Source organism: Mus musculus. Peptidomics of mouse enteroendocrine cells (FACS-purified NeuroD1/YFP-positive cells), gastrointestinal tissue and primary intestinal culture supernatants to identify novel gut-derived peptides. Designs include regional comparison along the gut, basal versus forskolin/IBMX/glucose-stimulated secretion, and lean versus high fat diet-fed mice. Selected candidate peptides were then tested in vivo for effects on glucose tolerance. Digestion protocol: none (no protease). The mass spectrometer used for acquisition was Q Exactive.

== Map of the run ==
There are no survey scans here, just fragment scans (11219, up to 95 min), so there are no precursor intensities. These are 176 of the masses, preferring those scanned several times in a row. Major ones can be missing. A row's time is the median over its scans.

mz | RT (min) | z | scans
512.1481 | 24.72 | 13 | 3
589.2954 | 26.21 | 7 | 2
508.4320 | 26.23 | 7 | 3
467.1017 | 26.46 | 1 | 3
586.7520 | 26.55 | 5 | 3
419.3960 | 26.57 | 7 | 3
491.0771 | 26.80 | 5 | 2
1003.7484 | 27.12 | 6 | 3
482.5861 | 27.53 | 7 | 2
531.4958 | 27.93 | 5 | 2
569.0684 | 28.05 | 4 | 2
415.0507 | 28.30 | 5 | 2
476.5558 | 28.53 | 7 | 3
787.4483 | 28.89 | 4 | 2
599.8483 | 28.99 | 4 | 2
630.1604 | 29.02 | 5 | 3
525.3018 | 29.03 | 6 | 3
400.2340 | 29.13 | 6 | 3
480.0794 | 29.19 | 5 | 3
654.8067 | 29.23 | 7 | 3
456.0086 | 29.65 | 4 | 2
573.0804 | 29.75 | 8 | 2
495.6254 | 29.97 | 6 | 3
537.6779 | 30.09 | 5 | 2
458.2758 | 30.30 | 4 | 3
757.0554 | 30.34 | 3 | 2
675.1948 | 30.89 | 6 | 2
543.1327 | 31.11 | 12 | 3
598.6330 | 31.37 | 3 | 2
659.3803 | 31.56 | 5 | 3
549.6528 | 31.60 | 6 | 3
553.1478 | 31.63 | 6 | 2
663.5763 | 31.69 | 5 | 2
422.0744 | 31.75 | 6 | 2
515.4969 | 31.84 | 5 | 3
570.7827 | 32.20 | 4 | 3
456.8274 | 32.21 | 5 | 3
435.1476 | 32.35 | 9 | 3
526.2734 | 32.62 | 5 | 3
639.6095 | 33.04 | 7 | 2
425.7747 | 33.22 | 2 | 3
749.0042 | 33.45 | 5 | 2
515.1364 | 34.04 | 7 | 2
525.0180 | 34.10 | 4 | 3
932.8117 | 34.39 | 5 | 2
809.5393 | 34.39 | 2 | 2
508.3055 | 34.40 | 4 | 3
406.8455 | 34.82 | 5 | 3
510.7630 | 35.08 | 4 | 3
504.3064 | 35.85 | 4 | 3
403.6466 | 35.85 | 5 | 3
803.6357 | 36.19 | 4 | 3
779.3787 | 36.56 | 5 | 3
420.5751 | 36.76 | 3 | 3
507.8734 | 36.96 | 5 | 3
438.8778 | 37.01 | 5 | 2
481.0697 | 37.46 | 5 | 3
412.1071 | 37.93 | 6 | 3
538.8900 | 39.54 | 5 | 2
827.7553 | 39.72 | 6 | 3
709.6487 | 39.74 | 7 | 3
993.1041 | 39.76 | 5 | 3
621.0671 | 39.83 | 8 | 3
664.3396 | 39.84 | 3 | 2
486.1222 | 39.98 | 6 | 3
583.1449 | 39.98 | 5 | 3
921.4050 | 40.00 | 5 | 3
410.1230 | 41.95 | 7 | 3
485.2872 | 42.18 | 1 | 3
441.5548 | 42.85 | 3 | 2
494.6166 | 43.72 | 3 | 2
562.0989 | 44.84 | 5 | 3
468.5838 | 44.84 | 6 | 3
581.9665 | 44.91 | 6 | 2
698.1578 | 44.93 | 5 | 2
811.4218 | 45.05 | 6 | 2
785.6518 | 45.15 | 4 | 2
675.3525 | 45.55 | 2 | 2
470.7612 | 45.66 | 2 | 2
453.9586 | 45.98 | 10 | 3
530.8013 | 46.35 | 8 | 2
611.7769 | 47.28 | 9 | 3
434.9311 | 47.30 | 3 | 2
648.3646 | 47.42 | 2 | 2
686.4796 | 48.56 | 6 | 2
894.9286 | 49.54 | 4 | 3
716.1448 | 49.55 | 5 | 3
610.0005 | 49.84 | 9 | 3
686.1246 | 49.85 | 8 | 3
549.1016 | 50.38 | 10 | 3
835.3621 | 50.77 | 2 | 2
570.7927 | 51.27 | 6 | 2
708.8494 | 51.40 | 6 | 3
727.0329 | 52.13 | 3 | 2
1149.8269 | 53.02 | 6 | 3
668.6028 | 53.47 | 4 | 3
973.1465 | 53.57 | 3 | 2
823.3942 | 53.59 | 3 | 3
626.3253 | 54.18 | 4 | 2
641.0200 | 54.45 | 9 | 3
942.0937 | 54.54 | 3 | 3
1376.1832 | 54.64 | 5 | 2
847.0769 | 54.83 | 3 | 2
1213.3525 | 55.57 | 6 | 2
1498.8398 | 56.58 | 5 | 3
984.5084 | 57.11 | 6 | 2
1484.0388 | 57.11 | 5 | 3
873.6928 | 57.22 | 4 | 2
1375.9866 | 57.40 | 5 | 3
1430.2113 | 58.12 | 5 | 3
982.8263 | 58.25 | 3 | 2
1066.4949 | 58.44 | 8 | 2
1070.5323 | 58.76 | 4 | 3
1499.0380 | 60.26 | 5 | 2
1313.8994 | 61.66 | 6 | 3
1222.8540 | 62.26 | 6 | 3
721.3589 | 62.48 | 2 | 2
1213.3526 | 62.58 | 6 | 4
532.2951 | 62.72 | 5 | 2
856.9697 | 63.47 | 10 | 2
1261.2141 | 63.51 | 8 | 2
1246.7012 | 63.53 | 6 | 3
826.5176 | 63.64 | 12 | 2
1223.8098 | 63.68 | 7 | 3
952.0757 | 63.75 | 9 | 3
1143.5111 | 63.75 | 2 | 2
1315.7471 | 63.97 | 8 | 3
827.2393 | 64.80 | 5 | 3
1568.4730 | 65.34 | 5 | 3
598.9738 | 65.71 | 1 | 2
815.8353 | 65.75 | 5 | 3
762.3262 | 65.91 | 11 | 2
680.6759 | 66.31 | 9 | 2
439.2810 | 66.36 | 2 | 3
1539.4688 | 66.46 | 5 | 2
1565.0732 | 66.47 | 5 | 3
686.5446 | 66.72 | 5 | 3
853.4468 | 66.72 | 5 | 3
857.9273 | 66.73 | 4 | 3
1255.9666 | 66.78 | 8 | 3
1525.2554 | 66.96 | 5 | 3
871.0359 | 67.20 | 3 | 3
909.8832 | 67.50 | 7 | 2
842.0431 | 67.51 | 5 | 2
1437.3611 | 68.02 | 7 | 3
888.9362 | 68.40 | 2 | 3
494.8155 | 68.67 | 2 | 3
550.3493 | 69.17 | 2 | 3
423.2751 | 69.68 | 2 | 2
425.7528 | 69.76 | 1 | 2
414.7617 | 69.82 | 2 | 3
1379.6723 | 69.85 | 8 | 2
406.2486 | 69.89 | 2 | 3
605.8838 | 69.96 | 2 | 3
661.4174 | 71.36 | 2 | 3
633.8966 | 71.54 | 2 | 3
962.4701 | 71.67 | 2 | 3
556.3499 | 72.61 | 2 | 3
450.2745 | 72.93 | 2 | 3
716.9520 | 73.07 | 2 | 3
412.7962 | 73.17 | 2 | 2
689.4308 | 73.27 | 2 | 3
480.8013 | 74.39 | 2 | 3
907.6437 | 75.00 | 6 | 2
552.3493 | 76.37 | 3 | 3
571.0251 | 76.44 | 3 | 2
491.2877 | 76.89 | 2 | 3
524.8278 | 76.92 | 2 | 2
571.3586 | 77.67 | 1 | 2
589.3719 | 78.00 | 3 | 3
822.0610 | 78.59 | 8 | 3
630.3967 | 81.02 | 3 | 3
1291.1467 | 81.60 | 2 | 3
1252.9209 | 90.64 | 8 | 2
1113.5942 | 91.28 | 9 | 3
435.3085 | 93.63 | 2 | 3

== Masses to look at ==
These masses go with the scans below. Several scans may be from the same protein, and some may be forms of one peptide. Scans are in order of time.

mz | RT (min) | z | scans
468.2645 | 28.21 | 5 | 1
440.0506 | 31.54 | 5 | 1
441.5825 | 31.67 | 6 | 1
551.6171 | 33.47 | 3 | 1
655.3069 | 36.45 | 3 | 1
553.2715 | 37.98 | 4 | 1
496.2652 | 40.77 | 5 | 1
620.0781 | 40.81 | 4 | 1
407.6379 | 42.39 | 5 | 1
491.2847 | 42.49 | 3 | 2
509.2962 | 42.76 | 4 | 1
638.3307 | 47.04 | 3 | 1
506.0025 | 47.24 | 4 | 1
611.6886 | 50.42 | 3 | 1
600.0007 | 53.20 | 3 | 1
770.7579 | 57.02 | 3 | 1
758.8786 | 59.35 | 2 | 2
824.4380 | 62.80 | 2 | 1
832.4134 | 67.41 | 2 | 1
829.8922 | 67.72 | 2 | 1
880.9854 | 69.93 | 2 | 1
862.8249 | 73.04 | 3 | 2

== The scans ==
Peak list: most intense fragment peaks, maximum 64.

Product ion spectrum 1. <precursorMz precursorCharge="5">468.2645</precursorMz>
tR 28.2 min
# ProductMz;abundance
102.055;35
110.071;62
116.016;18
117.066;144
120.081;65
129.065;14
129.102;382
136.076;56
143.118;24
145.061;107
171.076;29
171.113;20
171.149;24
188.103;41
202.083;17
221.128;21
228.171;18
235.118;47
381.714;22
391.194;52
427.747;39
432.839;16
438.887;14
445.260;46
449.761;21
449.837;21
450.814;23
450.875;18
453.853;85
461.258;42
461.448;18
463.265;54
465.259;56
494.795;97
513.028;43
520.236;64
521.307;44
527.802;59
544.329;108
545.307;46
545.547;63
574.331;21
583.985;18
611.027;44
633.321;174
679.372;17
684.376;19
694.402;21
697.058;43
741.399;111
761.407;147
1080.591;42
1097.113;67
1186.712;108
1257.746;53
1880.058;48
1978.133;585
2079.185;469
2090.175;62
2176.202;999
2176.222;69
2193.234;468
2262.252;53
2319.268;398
Peak assignments: y(19)-NH3 = 2176.202 | y(17) = 1978.133 | y(18) = 2079.185 | y(19) = 2193.234 | y(5) = 633.321 | y(6) = 761.407 | a(2) = 117.066 | y(9)²⁺ = 544.329 | y(10) = 1186.712 | b(2) = 145.061 | y(8)²⁺ = 494.795 | y(19)²⁺ = 1097.113 | immonium F = 120.081 | y(4) = 520.236 | y(11) = 1257.746 | y(20)-H2O = 2262.252 | y(3) = 391.194 | y(7)²⁺ = 445.260 | y(16)³⁺ = 611.027 | immonium E = 102.055 | int. AV-CO = 143.118 | int. AV = 171.113 | int. VK = 228.171 | int. SN = 202.083
Best match: GSNTFSRTTKAVVVKKIETRD, 99%
Source protein: Keratin, type II cytoskeletal 8 (Krt8, P11679) (or a close relative)

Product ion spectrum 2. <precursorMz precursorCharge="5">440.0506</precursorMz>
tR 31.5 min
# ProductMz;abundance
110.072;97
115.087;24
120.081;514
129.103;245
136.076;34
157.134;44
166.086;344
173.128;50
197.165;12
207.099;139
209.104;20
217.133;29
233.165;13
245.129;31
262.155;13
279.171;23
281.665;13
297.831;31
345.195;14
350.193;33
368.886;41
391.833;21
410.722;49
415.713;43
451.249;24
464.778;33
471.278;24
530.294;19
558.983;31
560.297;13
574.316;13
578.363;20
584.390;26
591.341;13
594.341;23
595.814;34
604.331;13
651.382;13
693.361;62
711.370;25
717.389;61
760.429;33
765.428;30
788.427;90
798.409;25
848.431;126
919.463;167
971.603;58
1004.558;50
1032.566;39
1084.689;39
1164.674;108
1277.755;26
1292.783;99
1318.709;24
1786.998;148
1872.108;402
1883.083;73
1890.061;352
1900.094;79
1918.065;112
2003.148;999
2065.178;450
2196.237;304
Peak assignments: immonium F = 120.081 | y(18) = 2065.178 | a(17) = 1890.061 | y(1) = 166.086 | b(8) = 919.463 | b(7) = 848.431 | b(17) = 1918.065 | y(10) = 1164.674 | immonium H = 110.072 | b(6)-H2O = 693.361 | a(9) = 1004.558 | b(7)-H2O²⁺ = 415.713 | b(9) = 1032.566 | b(11)²⁺ = 595.814 | y(6) = 765.428 | y(11) = 1277.755 | b(6) = 711.370 | b(12) = 1318.709 | y(2) = 279.171 | b(5) = 574.316 | b(10)²⁺ = 560.297 | y(5) = 651.382
Best match: MSRAKHHAISAKLNKPFLF, 99%
Source protein: Calnexin (Canx, P35564)

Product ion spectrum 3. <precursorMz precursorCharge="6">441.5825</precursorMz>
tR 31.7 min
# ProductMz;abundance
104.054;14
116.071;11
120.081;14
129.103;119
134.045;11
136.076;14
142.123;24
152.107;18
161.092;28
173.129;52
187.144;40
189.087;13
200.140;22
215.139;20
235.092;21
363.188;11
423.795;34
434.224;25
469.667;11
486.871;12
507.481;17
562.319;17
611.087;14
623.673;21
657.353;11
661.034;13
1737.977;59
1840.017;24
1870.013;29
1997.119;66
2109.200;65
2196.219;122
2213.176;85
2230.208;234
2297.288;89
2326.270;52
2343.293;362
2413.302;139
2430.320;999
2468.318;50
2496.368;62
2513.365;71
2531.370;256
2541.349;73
Peak assignments: y(21) = 2430.320 | y(20) = 2343.293 | y(22) = 2531.370 | y(19) = 2230.208 | y(21)-NH3 = 2413.302 | y(19)-NH3 = 2213.176 | y(22)-H2O = 2513.365 | y(20)-NH3 = 2326.270 | a(2) = 187.144 | int. TS-CO = 161.092 | y(4) = 434.224 | int. KA = 200.140 | y(2) = 235.092 | b(2) = 215.139 | y(5) = 562.319 | immonium M = 104.054 | int. TS = 189.087 | y(1) = 134.045 | y(3) = 363.188
Best match: LTSLNLERKARLREEAAMKAKTD, 90%
Source protein: Protein FAM162A (Fam162a, Q9D6U8)

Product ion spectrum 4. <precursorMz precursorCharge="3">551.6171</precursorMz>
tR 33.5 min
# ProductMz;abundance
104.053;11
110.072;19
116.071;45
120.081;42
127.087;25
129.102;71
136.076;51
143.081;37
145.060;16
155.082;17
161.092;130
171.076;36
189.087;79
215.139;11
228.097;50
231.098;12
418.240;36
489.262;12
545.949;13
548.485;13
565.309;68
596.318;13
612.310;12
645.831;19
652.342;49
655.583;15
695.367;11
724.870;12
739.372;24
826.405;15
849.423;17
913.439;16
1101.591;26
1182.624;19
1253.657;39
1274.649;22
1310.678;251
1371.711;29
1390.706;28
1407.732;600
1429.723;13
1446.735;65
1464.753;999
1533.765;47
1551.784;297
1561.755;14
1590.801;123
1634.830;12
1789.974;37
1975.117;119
Peak assignments: y(15) = 1464.753 | y(14) = 1407.732 | y(16) = 1551.784 | y(13) = 1310.678 | a(2) = 161.092 | b(2) = 189.087 | y(5) = 565.309 | y(15)-H2O = 1446.735 | b(3)-H2O = 228.097 | y(6) = 652.342 | y(16)-H2O = 1533.765 | immonium F = 120.081 | y(12) = 1253.657 | b(2)-H2O = 171.076 | y(4) = 418.240 | y(14)-NH3 = 1390.706 | int. GP-CO = 127.087 | y(7) = 739.372 | y(11) = 1182.624 | int. GP = 155.082 | int. SG = 145.060 | y(9) = 913.439 | y(8) = 826.405 | y(14)-H2O²⁺ = 695.367
Best match: TSGPGARISSSSFSRVG, 99%
Source protein: Keratin, type II cytoskeletal 8 (Krt8, P11679) (or a close relative)

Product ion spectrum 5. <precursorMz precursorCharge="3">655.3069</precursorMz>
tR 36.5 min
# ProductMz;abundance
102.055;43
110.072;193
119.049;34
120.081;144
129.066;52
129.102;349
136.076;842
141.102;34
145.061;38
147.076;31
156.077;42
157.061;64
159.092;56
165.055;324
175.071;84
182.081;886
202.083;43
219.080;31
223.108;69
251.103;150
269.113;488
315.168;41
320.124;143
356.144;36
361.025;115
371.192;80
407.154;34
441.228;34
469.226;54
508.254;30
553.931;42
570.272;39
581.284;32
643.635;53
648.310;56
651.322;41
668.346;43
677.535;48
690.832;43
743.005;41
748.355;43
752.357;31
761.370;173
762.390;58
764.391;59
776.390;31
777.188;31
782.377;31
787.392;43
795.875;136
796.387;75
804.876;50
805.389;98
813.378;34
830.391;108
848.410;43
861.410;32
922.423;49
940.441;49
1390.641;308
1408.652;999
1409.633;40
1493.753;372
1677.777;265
Peak assignments: b(14) = 1408.652 | y(1) = 182.081 | immonium Y = 136.076 | y(2) = 269.113 | b(14)-H2O = 1390.641 | b(17)-H2O = 1677.777 | immonium H = 110.072 | b(15)²⁺ = 761.370 | y(2)-H2O = 251.103 | b(16)-H2O²⁺ = 795.875 | int. SS = 175.071 | b(16)-NH3²⁺ = 796.387 | int. SS-H2O = 157.061 | b(4) = 469.226 | b(16)²⁺ = 804.876 | int. SGG = 202.083 | b(17)²⁺ = 848.410 | y(15)²⁺ = 748.355 | int. SGGL = 315.168 | b(5) = 570.272 | int. SG = 145.061 | y(3) = 356.144 | a(4) = 441.228 | b(15)-H2O²⁺ = 752.357 | b(2) = 219.080 | int. SS-CO = 147.076 | b(7)-NH3 = 782.377
Best match: MSIHTKTTSGYSGGLSSSY, 90%
Source protein: Keratin, type II cytoskeletal 8 (Krt8, P11679) (or a close relative)

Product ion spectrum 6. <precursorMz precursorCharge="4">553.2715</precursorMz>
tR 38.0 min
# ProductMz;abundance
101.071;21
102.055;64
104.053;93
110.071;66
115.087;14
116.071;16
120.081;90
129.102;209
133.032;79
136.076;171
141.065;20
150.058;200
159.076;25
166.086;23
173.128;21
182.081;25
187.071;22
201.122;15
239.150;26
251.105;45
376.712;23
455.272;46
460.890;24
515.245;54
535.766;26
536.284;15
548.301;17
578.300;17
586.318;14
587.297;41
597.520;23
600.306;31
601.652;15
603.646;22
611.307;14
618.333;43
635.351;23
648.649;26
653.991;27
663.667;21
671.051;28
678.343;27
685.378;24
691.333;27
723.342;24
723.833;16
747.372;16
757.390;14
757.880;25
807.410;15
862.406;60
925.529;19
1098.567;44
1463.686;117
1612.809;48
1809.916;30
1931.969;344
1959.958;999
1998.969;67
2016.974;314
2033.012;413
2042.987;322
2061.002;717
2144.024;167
Peak assignments: b(17) = 1959.958 | b(18) = 2061.002 | a(18) = 2033.012 | a(17) = 1931.969 | b(18)-H2O = 2042.987 | y(1) = 150.058 | immonium Y = 136.076 | y(13) = 1463.686 | immonium M = 104.053 | b(2)-NH3²⁺ = 120.081 | immonium E = 102.055 | b(7) = 862.406 | b(4) = 455.272 | y(2) = 251.105 | b(5) = 618.333 | b(15)³⁺ = 587.297 | b(17)³⁺ = 653.991 | b(2)-NH3 = 239.150 | y(13)-H2O²⁺ = 723.342 | immonium Q = 101.071 | y(13)-NH3²⁺ = 723.833 | b(6) = 747.372 | b(14)-NH3²⁺ = 807.410
Best match: VRAQYEDIANRSRAEAETM, 90%
Source protein: Keratin, type II cytoskeletal 8 (Krt8, P11679) (or a close relative)

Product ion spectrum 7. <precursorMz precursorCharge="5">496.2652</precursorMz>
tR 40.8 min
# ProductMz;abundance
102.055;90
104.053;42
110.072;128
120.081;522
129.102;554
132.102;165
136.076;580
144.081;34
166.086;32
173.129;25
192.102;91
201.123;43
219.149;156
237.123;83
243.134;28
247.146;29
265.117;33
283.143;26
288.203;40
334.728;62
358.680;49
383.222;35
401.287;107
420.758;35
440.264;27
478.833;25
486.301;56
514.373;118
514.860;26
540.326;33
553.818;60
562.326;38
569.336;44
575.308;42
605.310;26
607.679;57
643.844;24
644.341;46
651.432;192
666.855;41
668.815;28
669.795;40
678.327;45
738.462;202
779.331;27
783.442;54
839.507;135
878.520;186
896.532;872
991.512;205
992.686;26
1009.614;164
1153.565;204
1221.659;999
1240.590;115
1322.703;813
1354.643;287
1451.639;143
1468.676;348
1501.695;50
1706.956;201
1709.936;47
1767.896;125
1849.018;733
Peak assignments: y(8) = 896.532 | immonium Y = 136.076 | immonium F = 120.081 | b(13) = 1468.676 | b(12) = 1354.643 | b(10) = 1153.565 | y(6) = 738.462 | y(5) = 651.432 | y(8)-H2O = 878.520 | y(1) = 132.102 | y(9) = 1009.614 | a(2) = 219.149 | b(13)-NH3 = 1451.639 | y(7) = 839.507 | immonium H = 110.072 | y(4) = 514.373 | b(11) = 1240.590 | y(3) = 401.287 | immonium E = 102.055 | y(10)-NH3²⁺ = 553.818 | y(2) = 288.203 | y(10)²⁺ = 562.326 | b(2) = 247.146 | b(12)-H2O²⁺ = 668.815 | y(8)-NH3²⁺ = 440.264
Best match: FVKAGSRYEDSNNLGTSHLLRL, 99%
Source protein: Cytochrome b-c1 complex subunit 2, mitochondrial (Uqcrc2, Q9DB77)

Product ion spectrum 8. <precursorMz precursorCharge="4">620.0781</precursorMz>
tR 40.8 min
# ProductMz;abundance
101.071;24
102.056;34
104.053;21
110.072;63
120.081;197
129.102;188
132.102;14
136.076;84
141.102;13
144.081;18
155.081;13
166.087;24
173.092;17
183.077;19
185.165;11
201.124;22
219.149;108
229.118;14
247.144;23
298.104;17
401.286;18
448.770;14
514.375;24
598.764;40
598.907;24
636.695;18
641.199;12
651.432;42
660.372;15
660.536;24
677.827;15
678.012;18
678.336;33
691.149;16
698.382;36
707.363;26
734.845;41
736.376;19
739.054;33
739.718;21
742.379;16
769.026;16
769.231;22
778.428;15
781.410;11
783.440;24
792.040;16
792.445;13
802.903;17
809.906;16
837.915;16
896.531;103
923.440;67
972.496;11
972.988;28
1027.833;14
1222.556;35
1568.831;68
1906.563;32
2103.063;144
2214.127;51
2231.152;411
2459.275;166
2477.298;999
Same neutral mass as scan 7, at another charge and at about the same time. Shared peaks include scan 7's b(2), y(1), y(3), y(4), y(5) and y(8).
Peak assignments: precursor = 2477.298 | y(20) = 2231.152 | immonium F = 120.081 | y(19) = 2103.063 | a(2) = 219.149 | y(8) = 896.531 | immonium Y = 136.076 | immonium H = 110.072 | y(20)-NH3 = 2214.127 | y(5) = 651.432 | b(13)²⁺ = 734.845 | immonium E = 102.056 | y(4) = 514.375 | b(2) = 247.144 | y(3) = 401.286 | y(18)³⁺ = 678.012 | b(12)²⁺ = 677.827 | y(8)²⁺ = 448.770 | y(1) = 132.102
Best match: FVKAGSRYEDSNNLGTSHLLRL, 99%
Source protein: Cytochrome b-c1 complex subunit 2, mitochondrial (Uqcrc2, Q9DB77)

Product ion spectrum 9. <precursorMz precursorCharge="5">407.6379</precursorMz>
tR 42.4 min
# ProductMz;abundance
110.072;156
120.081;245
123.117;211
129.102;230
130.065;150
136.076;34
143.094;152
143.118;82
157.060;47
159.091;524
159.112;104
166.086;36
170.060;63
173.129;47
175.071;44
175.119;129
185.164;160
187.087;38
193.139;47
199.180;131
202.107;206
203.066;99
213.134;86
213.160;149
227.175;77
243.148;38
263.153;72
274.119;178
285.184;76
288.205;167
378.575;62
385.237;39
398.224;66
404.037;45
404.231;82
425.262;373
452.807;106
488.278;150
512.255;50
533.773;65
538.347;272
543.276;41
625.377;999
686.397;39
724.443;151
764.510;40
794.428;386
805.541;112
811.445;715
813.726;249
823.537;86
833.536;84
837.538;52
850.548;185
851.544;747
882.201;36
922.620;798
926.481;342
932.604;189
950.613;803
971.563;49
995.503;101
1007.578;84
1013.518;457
Peak assignments: y(5) = 625.377 | b(9) = 950.613 | a(9) = 922.620 | b(8) = 851.544 | y(6) = 811.445 | immonium W = 159.091 | y(8) = 1013.518 | y(6)-NH3 = 794.428 | y(3) = 425.262 | y(7) = 926.481 | y(4) = 538.347 | b(9)-H2O = 932.604 | int. WS = 274.119 | y(2) = 288.205 | immonium H = 110.072 | a(2) = 199.180 | y(1) = 175.119 | y(8)-H2O = 995.503 | int. SD = 203.066 | y(3)²⁺ = 213.134 | b(8)-H2O = 833.536 | precursor-NH3⁵⁺ = 404.231 | b(2) = 227.175 | y(9)-H2O²⁺ = 533.773 | precursor-H2O⁵⁺ = 404.037 | int. SD-CO = 175.071 | b(7) = 764.510
Best match: ILRKPGVSVASDWSIHLR, 99%
Source protein: Neutral alpha-glucosidase AB (Ganab, Q8BHN3)

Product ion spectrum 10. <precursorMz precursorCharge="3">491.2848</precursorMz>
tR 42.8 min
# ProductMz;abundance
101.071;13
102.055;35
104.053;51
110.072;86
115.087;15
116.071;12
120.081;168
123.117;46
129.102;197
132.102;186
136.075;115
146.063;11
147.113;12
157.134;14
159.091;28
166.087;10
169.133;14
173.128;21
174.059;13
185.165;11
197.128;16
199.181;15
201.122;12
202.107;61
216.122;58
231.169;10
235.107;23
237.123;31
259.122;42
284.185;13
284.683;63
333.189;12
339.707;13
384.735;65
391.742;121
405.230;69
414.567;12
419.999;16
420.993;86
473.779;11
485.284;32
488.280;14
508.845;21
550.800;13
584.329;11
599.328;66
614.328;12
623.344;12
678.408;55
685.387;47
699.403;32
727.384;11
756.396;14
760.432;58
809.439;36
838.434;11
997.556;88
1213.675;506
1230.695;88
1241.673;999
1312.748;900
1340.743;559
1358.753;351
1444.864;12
Peak assignments: b(11) = 1241.673 | a(12) = 1312.748 | b(12) = 1340.743 | y(11)-NH3 = 1213.675 | y(12) = 1358.753 | y(1) = 132.102 | immonium F = 120.081 | y(11) = 1230.695 | b(9) = 997.556 | b(6) = 599.328 | y(6) = 760.432 | immonium E = 102.055 | b(4) = 485.284 | immonium Q = 101.071 | y(2) = 231.169
Best match: IQRSGGIERPFVL, 99%
Source protein: Neutral alpha-glucosidase AB (Ganab, Q8BHN3)

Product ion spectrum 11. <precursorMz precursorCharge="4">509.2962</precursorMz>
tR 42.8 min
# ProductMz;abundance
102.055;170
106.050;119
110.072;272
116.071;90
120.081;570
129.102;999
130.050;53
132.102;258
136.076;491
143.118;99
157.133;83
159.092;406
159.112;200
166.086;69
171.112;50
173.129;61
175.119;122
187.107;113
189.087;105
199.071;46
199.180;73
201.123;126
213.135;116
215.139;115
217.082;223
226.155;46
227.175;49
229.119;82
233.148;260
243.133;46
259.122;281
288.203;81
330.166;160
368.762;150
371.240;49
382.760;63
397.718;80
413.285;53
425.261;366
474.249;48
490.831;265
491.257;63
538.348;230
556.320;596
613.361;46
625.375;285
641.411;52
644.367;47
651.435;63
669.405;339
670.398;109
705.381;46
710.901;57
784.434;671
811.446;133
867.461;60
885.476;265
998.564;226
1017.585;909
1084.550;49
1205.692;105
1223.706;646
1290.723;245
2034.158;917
Same neutral mass as scan 9, at another charge and at about the same time. Recurring here: scan 9's b(2), y(1), y(2), y(3), y(3)²⁺, y(4), y(5) and y(6).
Peak assignments: precursor = 2034.158 | precursor²⁺ = 1017.585 | b(12) = 1223.706 | immonium W = 159.092 | y(3) = 425.261 | y(5) = 625.375 | immonium H = 110.072 | y(4) = 538.348 | y(6) = 811.446 | y(1) = 175.119 | y(3)²⁺ = 213.135 | b(12)-H2O = 1205.692 | y(2) = 288.203 | y(6)-NH3²⁺ = 397.718 | a(2) = 199.180 | b(7)²⁺ = 382.760 | b(2) = 227.175 | y(9) = 1084.550
Best match: ILRKPGVSVASDWSIHLR, 99%
Source protein: Neutral alpha-glucosidase AB (Ganab, Q8BHN3)

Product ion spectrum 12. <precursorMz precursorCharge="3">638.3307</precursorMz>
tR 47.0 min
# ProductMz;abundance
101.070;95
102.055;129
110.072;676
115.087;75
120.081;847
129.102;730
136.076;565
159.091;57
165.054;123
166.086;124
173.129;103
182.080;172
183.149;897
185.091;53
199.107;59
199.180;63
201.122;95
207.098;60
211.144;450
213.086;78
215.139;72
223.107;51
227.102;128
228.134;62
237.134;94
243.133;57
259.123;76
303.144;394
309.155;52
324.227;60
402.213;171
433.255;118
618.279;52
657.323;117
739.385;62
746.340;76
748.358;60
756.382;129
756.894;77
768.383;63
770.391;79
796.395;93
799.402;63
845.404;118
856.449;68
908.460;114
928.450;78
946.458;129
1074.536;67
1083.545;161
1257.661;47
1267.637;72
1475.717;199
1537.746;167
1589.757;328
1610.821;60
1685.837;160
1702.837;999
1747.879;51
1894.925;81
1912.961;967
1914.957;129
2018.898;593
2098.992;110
Peak assignments: y(15) = 1702.837 | precursor = 1912.961 | a(2) = 183.149 | immonium F = 120.081 | immonium H = 110.072 | b(2) = 211.144 | y(2) = 303.144 | y(14) = 1589.757 | y(13) = 1475.717 | y(3) = 402.213 | y(15)-NH3 = 1685.837 | b(14)²⁺ = 756.382 | y(8) = 946.458 | immonium E = 102.055 | y(1) = 166.086 | y(7) = 845.404 | y(16)²⁺ = 908.460 | int. TV-CO = 173.129 | immonium Q = 101.070 | int. TV = 201.122 | int. VH = 237.134 | y(8)-H2O = 928.450 | y(6) = 746.340 | y(4)²⁺ = 259.123 | b(7) = 768.383 | int. LN = 228.134 | b(15) = 1610.821 | b(3) = 324.227 | y(5) = 618.279 | b(16) = 1747.879
Best match: PILNSNEAKTVQTDVHF, 99%
Source protein: Integrin alpha-6 (Itga6, Q61739)

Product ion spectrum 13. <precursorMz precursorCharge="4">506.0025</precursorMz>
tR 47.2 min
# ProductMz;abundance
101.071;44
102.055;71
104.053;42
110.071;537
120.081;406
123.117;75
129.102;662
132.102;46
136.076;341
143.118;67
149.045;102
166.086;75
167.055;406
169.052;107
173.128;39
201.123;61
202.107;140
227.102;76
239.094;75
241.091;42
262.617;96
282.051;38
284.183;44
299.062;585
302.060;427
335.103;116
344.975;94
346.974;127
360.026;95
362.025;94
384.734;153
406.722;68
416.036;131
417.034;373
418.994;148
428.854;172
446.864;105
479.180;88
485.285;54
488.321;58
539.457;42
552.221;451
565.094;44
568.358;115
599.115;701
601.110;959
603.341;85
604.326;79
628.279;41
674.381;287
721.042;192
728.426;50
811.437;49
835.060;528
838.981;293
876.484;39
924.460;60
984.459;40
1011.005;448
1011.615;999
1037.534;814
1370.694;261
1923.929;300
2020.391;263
Peak assignments: y(9) = 1037.534 | immonium H = 110.071 | b(5) = 552.221 | immonium Y = 136.076 | y(17) = 1923.929 | y(6) = 674.381 | y(12) = 1370.694 | y(5) = 603.341 | y(11)²⁺ = 604.326 | immonium E = 102.055 | y(4) = 488.321 | y(7) = 811.437 | y(1) = 132.102 | immonium M = 104.053 | b(9) = 984.459
Best match: PGMEHVYGIPEHADSLRL, 99%
Source protein: Neutral alpha-glucosidase AB (Ganab, Q8BHN3)

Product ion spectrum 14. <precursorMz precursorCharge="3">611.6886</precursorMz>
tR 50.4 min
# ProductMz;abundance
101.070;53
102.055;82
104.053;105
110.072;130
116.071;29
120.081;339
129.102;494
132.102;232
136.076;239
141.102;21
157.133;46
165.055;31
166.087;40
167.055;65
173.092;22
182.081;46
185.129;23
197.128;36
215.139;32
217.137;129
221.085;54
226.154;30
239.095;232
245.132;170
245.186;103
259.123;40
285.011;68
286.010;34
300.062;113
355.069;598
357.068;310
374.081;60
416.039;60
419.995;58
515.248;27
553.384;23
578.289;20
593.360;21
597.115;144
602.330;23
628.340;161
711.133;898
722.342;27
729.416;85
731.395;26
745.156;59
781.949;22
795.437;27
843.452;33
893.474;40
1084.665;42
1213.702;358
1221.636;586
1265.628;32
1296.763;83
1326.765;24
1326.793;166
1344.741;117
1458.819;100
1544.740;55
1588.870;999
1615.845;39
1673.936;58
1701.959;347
Peak assignments: b(13) = 1588.870 | b(14) = 1701.959 | immonium Y = 136.076 | y(1) = 132.102 | b(2) = 245.132 | a(2) = 217.137 | immonium M = 104.053 | y(2) = 245.186 | b(6) = 729.416 | b(11) = 1296.763 | immonium E = 102.055 | b(7) = 843.452
Best match: MLMPKKNRIAIYELL, 85%; something unlisted, 15%
Source protein: Small ribosomal subunit protein eS10 (Rps10, P63325)

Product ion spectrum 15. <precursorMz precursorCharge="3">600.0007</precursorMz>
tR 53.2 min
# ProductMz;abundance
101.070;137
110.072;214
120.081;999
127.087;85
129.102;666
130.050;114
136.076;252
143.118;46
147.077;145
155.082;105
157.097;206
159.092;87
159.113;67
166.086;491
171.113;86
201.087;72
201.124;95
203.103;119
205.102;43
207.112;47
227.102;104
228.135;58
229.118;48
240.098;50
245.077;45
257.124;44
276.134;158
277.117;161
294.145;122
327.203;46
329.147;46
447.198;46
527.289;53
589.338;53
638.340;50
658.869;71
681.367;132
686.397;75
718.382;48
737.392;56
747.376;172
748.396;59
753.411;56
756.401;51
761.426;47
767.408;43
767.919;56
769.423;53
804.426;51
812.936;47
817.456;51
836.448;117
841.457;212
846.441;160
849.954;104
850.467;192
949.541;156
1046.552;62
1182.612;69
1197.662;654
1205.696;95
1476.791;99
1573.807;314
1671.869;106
Peak assignments: immonium F = 120.081 | a(2) = 129.102 | y(1) = 166.086 | immonium H = 110.072 | y(16)-NH3²⁺ = 841.457 | b(2) = 157.097 | y(2)-NH3 = 277.117 | y(2)-H2O = 276.134 | b(10) = 949.541 | immonium Q = 101.070 | y(2) = 294.145 | b(9) = 836.448 | y(16)²⁺ = 849.954 | b(12) = 1205.696 | int. GL = 171.113 | int. AE = 201.087 | int. QV = 228.135 | b(8) = 737.392 | y(14)-NH3²⁺ = 756.401 | y(15)-NH3²⁺ = 812.936 | int. AEQ = 329.147 | b(4) = 327.203 | int. GL-CO = 143.118
Best match: VGLGVSHSVLKQVAEQF, 99%
Source protein: Cytochrome b-c1 complex subunit 2, mitochondrial (Uqcrc2, Q9DB77)

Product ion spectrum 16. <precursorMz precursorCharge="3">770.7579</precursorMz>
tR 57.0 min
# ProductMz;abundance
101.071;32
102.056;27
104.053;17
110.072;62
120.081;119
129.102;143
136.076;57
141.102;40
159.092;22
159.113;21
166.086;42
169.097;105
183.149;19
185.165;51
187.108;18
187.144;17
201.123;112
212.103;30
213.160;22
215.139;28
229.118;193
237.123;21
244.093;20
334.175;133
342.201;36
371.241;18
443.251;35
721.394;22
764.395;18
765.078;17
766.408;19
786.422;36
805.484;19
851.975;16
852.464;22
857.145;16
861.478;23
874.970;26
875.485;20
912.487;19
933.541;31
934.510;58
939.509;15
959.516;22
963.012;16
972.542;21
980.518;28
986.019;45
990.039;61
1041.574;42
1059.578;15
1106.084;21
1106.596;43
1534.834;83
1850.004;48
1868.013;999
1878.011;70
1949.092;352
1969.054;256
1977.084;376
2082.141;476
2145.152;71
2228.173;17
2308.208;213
Peak assignments: y(19) = 1868.013 | y(21) = 2082.141 | b(20) = 1977.084 | a(20) = 1949.092 | y(20) = 1969.054 | b(2) = 229.118 | y(3) = 334.175 | immonium F = 120.081 | a(2) = 201.123 | int. PA = 169.097 | b(22) = 2145.152 | b(19) = 1878.011 | y(19)²⁺ = 934.510 | y(19)-H2O = 1850.004 | y(21)²⁺ = 1041.574 | y(1) = 166.086 | int. PA-CO = 141.102 | b(3) = 342.201 | b(4) = 443.251 | immonium Q = 101.071 | int. LT = 215.139 | immonium E = 102.056 | y(22)²⁺ = 1106.084 | y(2) = 237.123 | b(17)²⁺ = 875.485 | precursor-NH3³⁺ = 765.078 | int. LT-CO = 187.144 | b(9) = 939.509
Best match: VELTPQGTLAERIRAGGAGVPAF, 90%
Source protein: Succinyl-CoA:3-ketoacid coenzyme A transferase 1, mitochondrial (Oxct1, Q9D0K2)

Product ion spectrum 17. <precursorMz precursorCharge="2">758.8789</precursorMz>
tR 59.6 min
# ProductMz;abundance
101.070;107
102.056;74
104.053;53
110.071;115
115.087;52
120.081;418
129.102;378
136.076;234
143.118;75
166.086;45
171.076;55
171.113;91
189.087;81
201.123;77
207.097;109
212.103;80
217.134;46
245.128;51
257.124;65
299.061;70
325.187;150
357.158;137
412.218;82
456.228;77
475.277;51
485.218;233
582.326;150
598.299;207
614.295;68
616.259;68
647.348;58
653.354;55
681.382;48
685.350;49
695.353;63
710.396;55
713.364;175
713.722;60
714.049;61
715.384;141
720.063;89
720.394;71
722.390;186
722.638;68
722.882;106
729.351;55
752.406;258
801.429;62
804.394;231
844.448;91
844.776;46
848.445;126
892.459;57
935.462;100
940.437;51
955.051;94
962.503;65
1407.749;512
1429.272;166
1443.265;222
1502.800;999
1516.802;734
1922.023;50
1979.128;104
Peak assignments: y(7) = 804.394 | b(7) = 713.364 | b(6) = 582.326 | y(2) = 207.097 | immonium Q = 101.070 | b(2) = 171.113 | y(2)-H2O = 189.087 | a(2) = 143.118 | y(1)-H2O = 102.056 | b(7)-H2O = 695.353 | immonium M = 104.053
Best match: AVSPNLMPMQQIST, 90%
Source protein: Succinyl-CoA:3-ketoacid coenzyme A transferase 1, mitochondrial (Oxct1, Q9D0K2)

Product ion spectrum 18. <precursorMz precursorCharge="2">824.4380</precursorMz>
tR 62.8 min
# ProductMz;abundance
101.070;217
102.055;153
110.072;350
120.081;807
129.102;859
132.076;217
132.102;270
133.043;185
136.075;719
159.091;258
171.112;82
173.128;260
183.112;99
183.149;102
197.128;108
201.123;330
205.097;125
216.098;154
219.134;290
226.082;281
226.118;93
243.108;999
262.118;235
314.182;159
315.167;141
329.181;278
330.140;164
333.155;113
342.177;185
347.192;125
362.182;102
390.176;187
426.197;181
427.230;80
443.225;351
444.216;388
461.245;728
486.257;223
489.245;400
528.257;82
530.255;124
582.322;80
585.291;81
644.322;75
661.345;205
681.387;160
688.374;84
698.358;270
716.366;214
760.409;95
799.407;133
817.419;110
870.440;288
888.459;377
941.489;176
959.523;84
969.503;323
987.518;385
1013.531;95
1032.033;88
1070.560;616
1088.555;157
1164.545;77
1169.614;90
Peak assignments: int. NQ = 243.108 | immonium F = 120.081 | y(4) = 461.245 | b(13)-H2O = 1070.560 | b(6) = 489.245 | y(4)-NH3 = 444.216 | b(12) = 987.518 | b(11) = 888.459 | y(4)-H2O = 443.225 | y(2)-H2O = 201.123 | b(12)-H2O = 969.503 | y(2) = 219.134 | b(11)-H2O = 870.440 | y(3)-H2O = 329.181 | y(1) = 132.102 | b(9)-H2O = 698.358 | b(3) = 262.118 | immonium Q = 101.070 | b(9) = 716.366 | y(6) = 661.345 | b(5) = 390.176 | int. VNQ = 342.177 | int. NQS = 330.140 | b(13) = 1088.555 | int. QS = 216.098 | int. TVN = 315.167 | b(10)-H2O = 799.407 | b(2) = 205.097 | y(3) = 347.192 | b(4) = 333.155 | b(10) = 817.419 | a(5) = 362.182 | y(7) = 760.409 | b(14)-H2O = 1169.614 | a(12) = 959.523 | a(9) = 688.374 | int. GI = 171.112 | b(7)-H2O = 528.257 | y(6)-NH3 = 644.322
Best match: FGGAGVGGITAVTVNQSL, 99%
Source protein: Keratin, type II cytoskeletal 8 (Krt8, P11679) (or a close relative)

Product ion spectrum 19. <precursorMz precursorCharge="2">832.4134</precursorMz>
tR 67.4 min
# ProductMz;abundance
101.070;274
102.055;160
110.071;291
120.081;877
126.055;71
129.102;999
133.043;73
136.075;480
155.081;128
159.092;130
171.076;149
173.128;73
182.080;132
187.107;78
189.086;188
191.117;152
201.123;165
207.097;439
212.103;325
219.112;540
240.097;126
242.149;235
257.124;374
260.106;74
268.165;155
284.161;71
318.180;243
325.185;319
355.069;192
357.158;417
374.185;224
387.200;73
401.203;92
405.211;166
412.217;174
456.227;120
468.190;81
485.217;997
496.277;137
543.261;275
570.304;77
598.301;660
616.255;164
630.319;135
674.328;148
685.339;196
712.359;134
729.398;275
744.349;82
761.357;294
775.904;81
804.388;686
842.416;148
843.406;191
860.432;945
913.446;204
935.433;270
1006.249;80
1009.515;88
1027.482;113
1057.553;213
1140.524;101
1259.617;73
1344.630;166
Compared with scan 17, the neutral mass is about 147.07 Da heavier. Shared peaks include scan 17's y(2) and y(7). Moved by the same mass: scan 17's b(2) to 318.180 (b(3) here), b(6) to 729.398 (b(7) here), b(7) to 860.432 (b(8) here).
Peak assignments: int. PMQQ = 485.217 | b(8) = 860.432 | immonium F = 120.081 | y(7) = 804.388 | b(6)-H2O = 598.301 | b(2) = 219.112 | y(2) = 207.097 | int. PMQ = 357.158 | int. QQ = 257.124 | int. PN = 212.103 | int. PNL = 325.185 | b(7) = 729.398 | immonium Q = 101.070 | y(8) = 935.433 | b(3) = 318.180 | int. QI = 242.149 | b(8)-NH3 = 843.406 | y(2)-H2O = 189.086 | int. SPNL = 412.217 | b(4) = 405.211 | b(12) = 1344.630 | int. IS = 201.123 | y(1)-H2O = 102.055 | a(2) = 191.117 | b(8)-H2O = 842.416 | b(7)-NH3 = 712.359 | int. PNLM = 456.227 | int. VS = 187.107 | int. MQ = 260.106 | y(11) = 1259.617 | int. IS-CO = 173.128 | b(4)-H2O = 387.200 | int. VSP = 284.161
Best match: FAVSPNLMPMQQIST, 99%
Source protein: Succinyl-CoA:3-ketoacid coenzyme A transferase 1, mitochondrial (Oxct1, Q9D0K2)

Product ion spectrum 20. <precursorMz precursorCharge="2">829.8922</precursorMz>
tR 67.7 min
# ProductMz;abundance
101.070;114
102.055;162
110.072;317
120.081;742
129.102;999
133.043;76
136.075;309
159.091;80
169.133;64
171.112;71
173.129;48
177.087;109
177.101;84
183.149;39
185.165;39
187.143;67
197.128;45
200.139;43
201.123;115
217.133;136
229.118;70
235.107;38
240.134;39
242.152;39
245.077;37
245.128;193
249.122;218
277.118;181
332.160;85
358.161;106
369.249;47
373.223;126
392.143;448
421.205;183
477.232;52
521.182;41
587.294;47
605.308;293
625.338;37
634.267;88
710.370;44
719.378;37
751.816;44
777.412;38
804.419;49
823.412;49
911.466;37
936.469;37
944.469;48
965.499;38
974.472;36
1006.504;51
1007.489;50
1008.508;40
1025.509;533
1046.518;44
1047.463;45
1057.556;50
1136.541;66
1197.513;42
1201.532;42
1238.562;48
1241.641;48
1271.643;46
Peak assignments: immonium F = 120.081 | y(9) = 1025.509 | b(3) = 392.143 | int. PFKMT = 605.308 | a(2) = 249.122 | y(4) = 421.205 | b(2) = 277.118 | immonium E = 102.055 | int. PFK = 373.223 | y(2) = 177.087 | int. EDL = 358.161 | b(5) = 634.267 | int. PFS = 332.160 | y(10)-H2O = 1136.541 | y(9)-H2O = 1007.489 | b(10) = 1238.562
Best match: FEDLEPFKMTPFSA, 90%
Source protein: Calnexin (Canx, P35564)

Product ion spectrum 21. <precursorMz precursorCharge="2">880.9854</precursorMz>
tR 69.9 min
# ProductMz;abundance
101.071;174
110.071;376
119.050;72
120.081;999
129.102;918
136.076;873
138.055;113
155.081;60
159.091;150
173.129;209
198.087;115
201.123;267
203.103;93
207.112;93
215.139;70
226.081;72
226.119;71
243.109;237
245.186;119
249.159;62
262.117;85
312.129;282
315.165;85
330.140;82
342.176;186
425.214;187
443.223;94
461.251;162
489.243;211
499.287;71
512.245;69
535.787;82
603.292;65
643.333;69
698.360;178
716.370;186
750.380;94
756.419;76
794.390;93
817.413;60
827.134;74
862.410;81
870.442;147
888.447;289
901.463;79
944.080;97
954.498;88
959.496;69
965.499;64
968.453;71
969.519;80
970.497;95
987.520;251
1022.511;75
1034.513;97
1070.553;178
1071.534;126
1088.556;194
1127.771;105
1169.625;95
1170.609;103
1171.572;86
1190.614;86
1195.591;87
Relative to scan 18, this peptide measures about 113.09 Da heavier. Recurring here: scan 18's b(3), b(6), b(9), b(10), b(11), b(12) and b(13).
Peak assignments: immonium F = 120.081 | b(11) = 888.447 | int. NQS-H2O = 312.129 | b(12) = 987.520 | int. GGAG = 243.109 | b(6) = 489.243 | b(13) = 1088.556 | int. VNQ = 342.176 | b(9) = 716.370 | b(13)-H2O = 1070.553 | b(9)-H2O = 698.360 | immonium Q = 101.071 | a(6) = 461.251 | b(11)-H2O = 870.442 | y(2) = 245.186 | b(14)-H2O = 1169.625 | int. TVNQ = 443.223 | b(3) = 262.117 | int. TVN = 315.165 | int. NQS = 330.140 | b(12)-H2O = 969.519 | y(7)-H2O = 756.419 | b(8) = 603.292 | b(10) = 817.413
Best match: FGGAGVGGITAVTVNQSLL, 99%
Source protein: Keratin, type II cytoskeletal 8 (Krt8, P11679) (or a close relative)

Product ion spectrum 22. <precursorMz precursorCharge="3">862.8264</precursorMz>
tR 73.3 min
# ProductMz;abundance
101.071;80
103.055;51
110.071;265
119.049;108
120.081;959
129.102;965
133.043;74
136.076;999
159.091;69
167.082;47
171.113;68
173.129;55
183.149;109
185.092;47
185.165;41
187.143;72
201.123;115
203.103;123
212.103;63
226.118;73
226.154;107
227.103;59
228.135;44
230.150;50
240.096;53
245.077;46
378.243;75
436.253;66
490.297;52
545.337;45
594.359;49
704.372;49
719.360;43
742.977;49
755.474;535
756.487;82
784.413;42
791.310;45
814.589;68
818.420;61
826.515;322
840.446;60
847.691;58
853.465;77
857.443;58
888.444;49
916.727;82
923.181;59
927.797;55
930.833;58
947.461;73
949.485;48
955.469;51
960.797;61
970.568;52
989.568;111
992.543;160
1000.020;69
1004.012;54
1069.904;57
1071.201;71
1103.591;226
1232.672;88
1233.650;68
Peak assignments: immonium Y = 136.076 | immonium F = 120.081 | y(7) = 755.474 | y(8) = 826.515 | int. SL = 201.123 | y(9) = 989.568 | y(11) = 1232.672 | y(7)²⁺ = 378.243 | y(2)-H2O = 171.113 | b(8)²⁺ = 436.253 | int. PN = 212.103 | int. SL-CO = 173.129 | b(9) = 970.568 | b(4) = 490.297 | int. TK = 230.150 | int. PNGLVI = 594.359 | y(5) = 545.337
Best match: FTKLPNGLVIASLENYAPLSRIGL, 90%
Source protein: Cytochrome b-c1 complex subunit 2, mitochondrial (Uqcrc2, Q9DB77)

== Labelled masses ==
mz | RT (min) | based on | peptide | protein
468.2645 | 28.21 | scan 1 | GSNTFSRTTKAVVVKKIETRD | Krt8 (or a close relative)
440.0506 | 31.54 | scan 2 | MSRAKHHAISAKLNKPFLF | Canx
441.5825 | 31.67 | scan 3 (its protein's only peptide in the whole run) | LTSLNLERKARLREEAAMKAKTD | Fam162a (rests on one peptide)
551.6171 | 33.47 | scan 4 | TSGPGARISSSSFSRVG | Krt8 (or a close relative)
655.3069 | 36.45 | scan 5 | MSIHTKTTSGYSGGLSSSY | Krt8 (or a close relative)
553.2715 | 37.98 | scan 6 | VRAQYEDIANRSRAEAETM | Krt8 (or a close relative)
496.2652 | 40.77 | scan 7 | FVKAGSRYEDSNNLGTSHLLRL | Uqcrc2
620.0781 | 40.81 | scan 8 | FVKAGSRYEDSNNLGTSHLLRL | Uqcrc2
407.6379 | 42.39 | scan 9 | ILRKPGVSVASDWSIHLR | Ganab
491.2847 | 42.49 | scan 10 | IQRSGGIERPFVL | Ganab
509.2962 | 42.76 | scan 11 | ILRKPGVSVASDWSIHLR | Ganab
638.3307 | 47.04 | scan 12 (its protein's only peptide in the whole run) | PILNSNEAKTVQTDVHF | Itga6 (rests on one peptide)
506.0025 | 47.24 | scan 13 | PGMEHVYGIPEHADSLRL | Ganab
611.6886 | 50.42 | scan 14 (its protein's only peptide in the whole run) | MLMPKKNRIAIYELL | Rps10 (rests on one peptide)
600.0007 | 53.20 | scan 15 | VGLGVSHSVLKQVAEQF | Uqcrc2
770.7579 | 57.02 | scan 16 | VELTPQGTLAERIRAGGAGVPAF | Oxct1
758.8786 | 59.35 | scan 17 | AVSPNLMPMQQIST | Oxct1
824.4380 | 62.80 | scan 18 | FGGAGVGGITAVTVNQSL | Krt8 (or a close relative)
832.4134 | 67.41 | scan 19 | FAVSPNLMPMQQIST | Oxct1
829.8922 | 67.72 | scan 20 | FEDLEPFKMTPFSA | Canx
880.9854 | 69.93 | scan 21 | FGGAGVGGITAVTVNQSLL | Krt8 (or a close relative)
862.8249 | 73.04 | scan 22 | FTKLPNGLVIASLENYAPLSRIGL | Uqcrc2

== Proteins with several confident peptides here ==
- Scans 1, 4, 5, 6, 18 and 21: 6 peptides of Keratin, type II cytoskeletal 8 (Krt8, P11679). These scans cover residues 26-42, 61-79, 269-287, 415-433 and 457-477 of its 490 residues.
- Scans 2 and 20: 2 peptides of Calnexin (Canx, P35564). These scans cover residues 124-142 and 409-422 of its 591 residues.
- Scans 7, 8, 15 and 22: 3 peptides of Cytochrome b-c1 complex subunit 2, mitochondrial (Uqcrc2, Q9DB77). These scans cover residues 40-85 and 221-237 of its 453 residues.
- Scans 9, 10, 11 and 13: 3 peptides of Neutral alpha-glucosidase AB (Ganab, Q8BHN3). These scans cover residues 251-268, 588-600 and 927-944 of its 944 residues.
- Scans 16, 17 and 19: 3 peptides of Succinyl-CoA:3-ketoacid coenzyme A transferase 1, mitochondrial (Oxct1, Q9D0K2). These scans cover residues 133-155 and 506-520 of its 520 residues.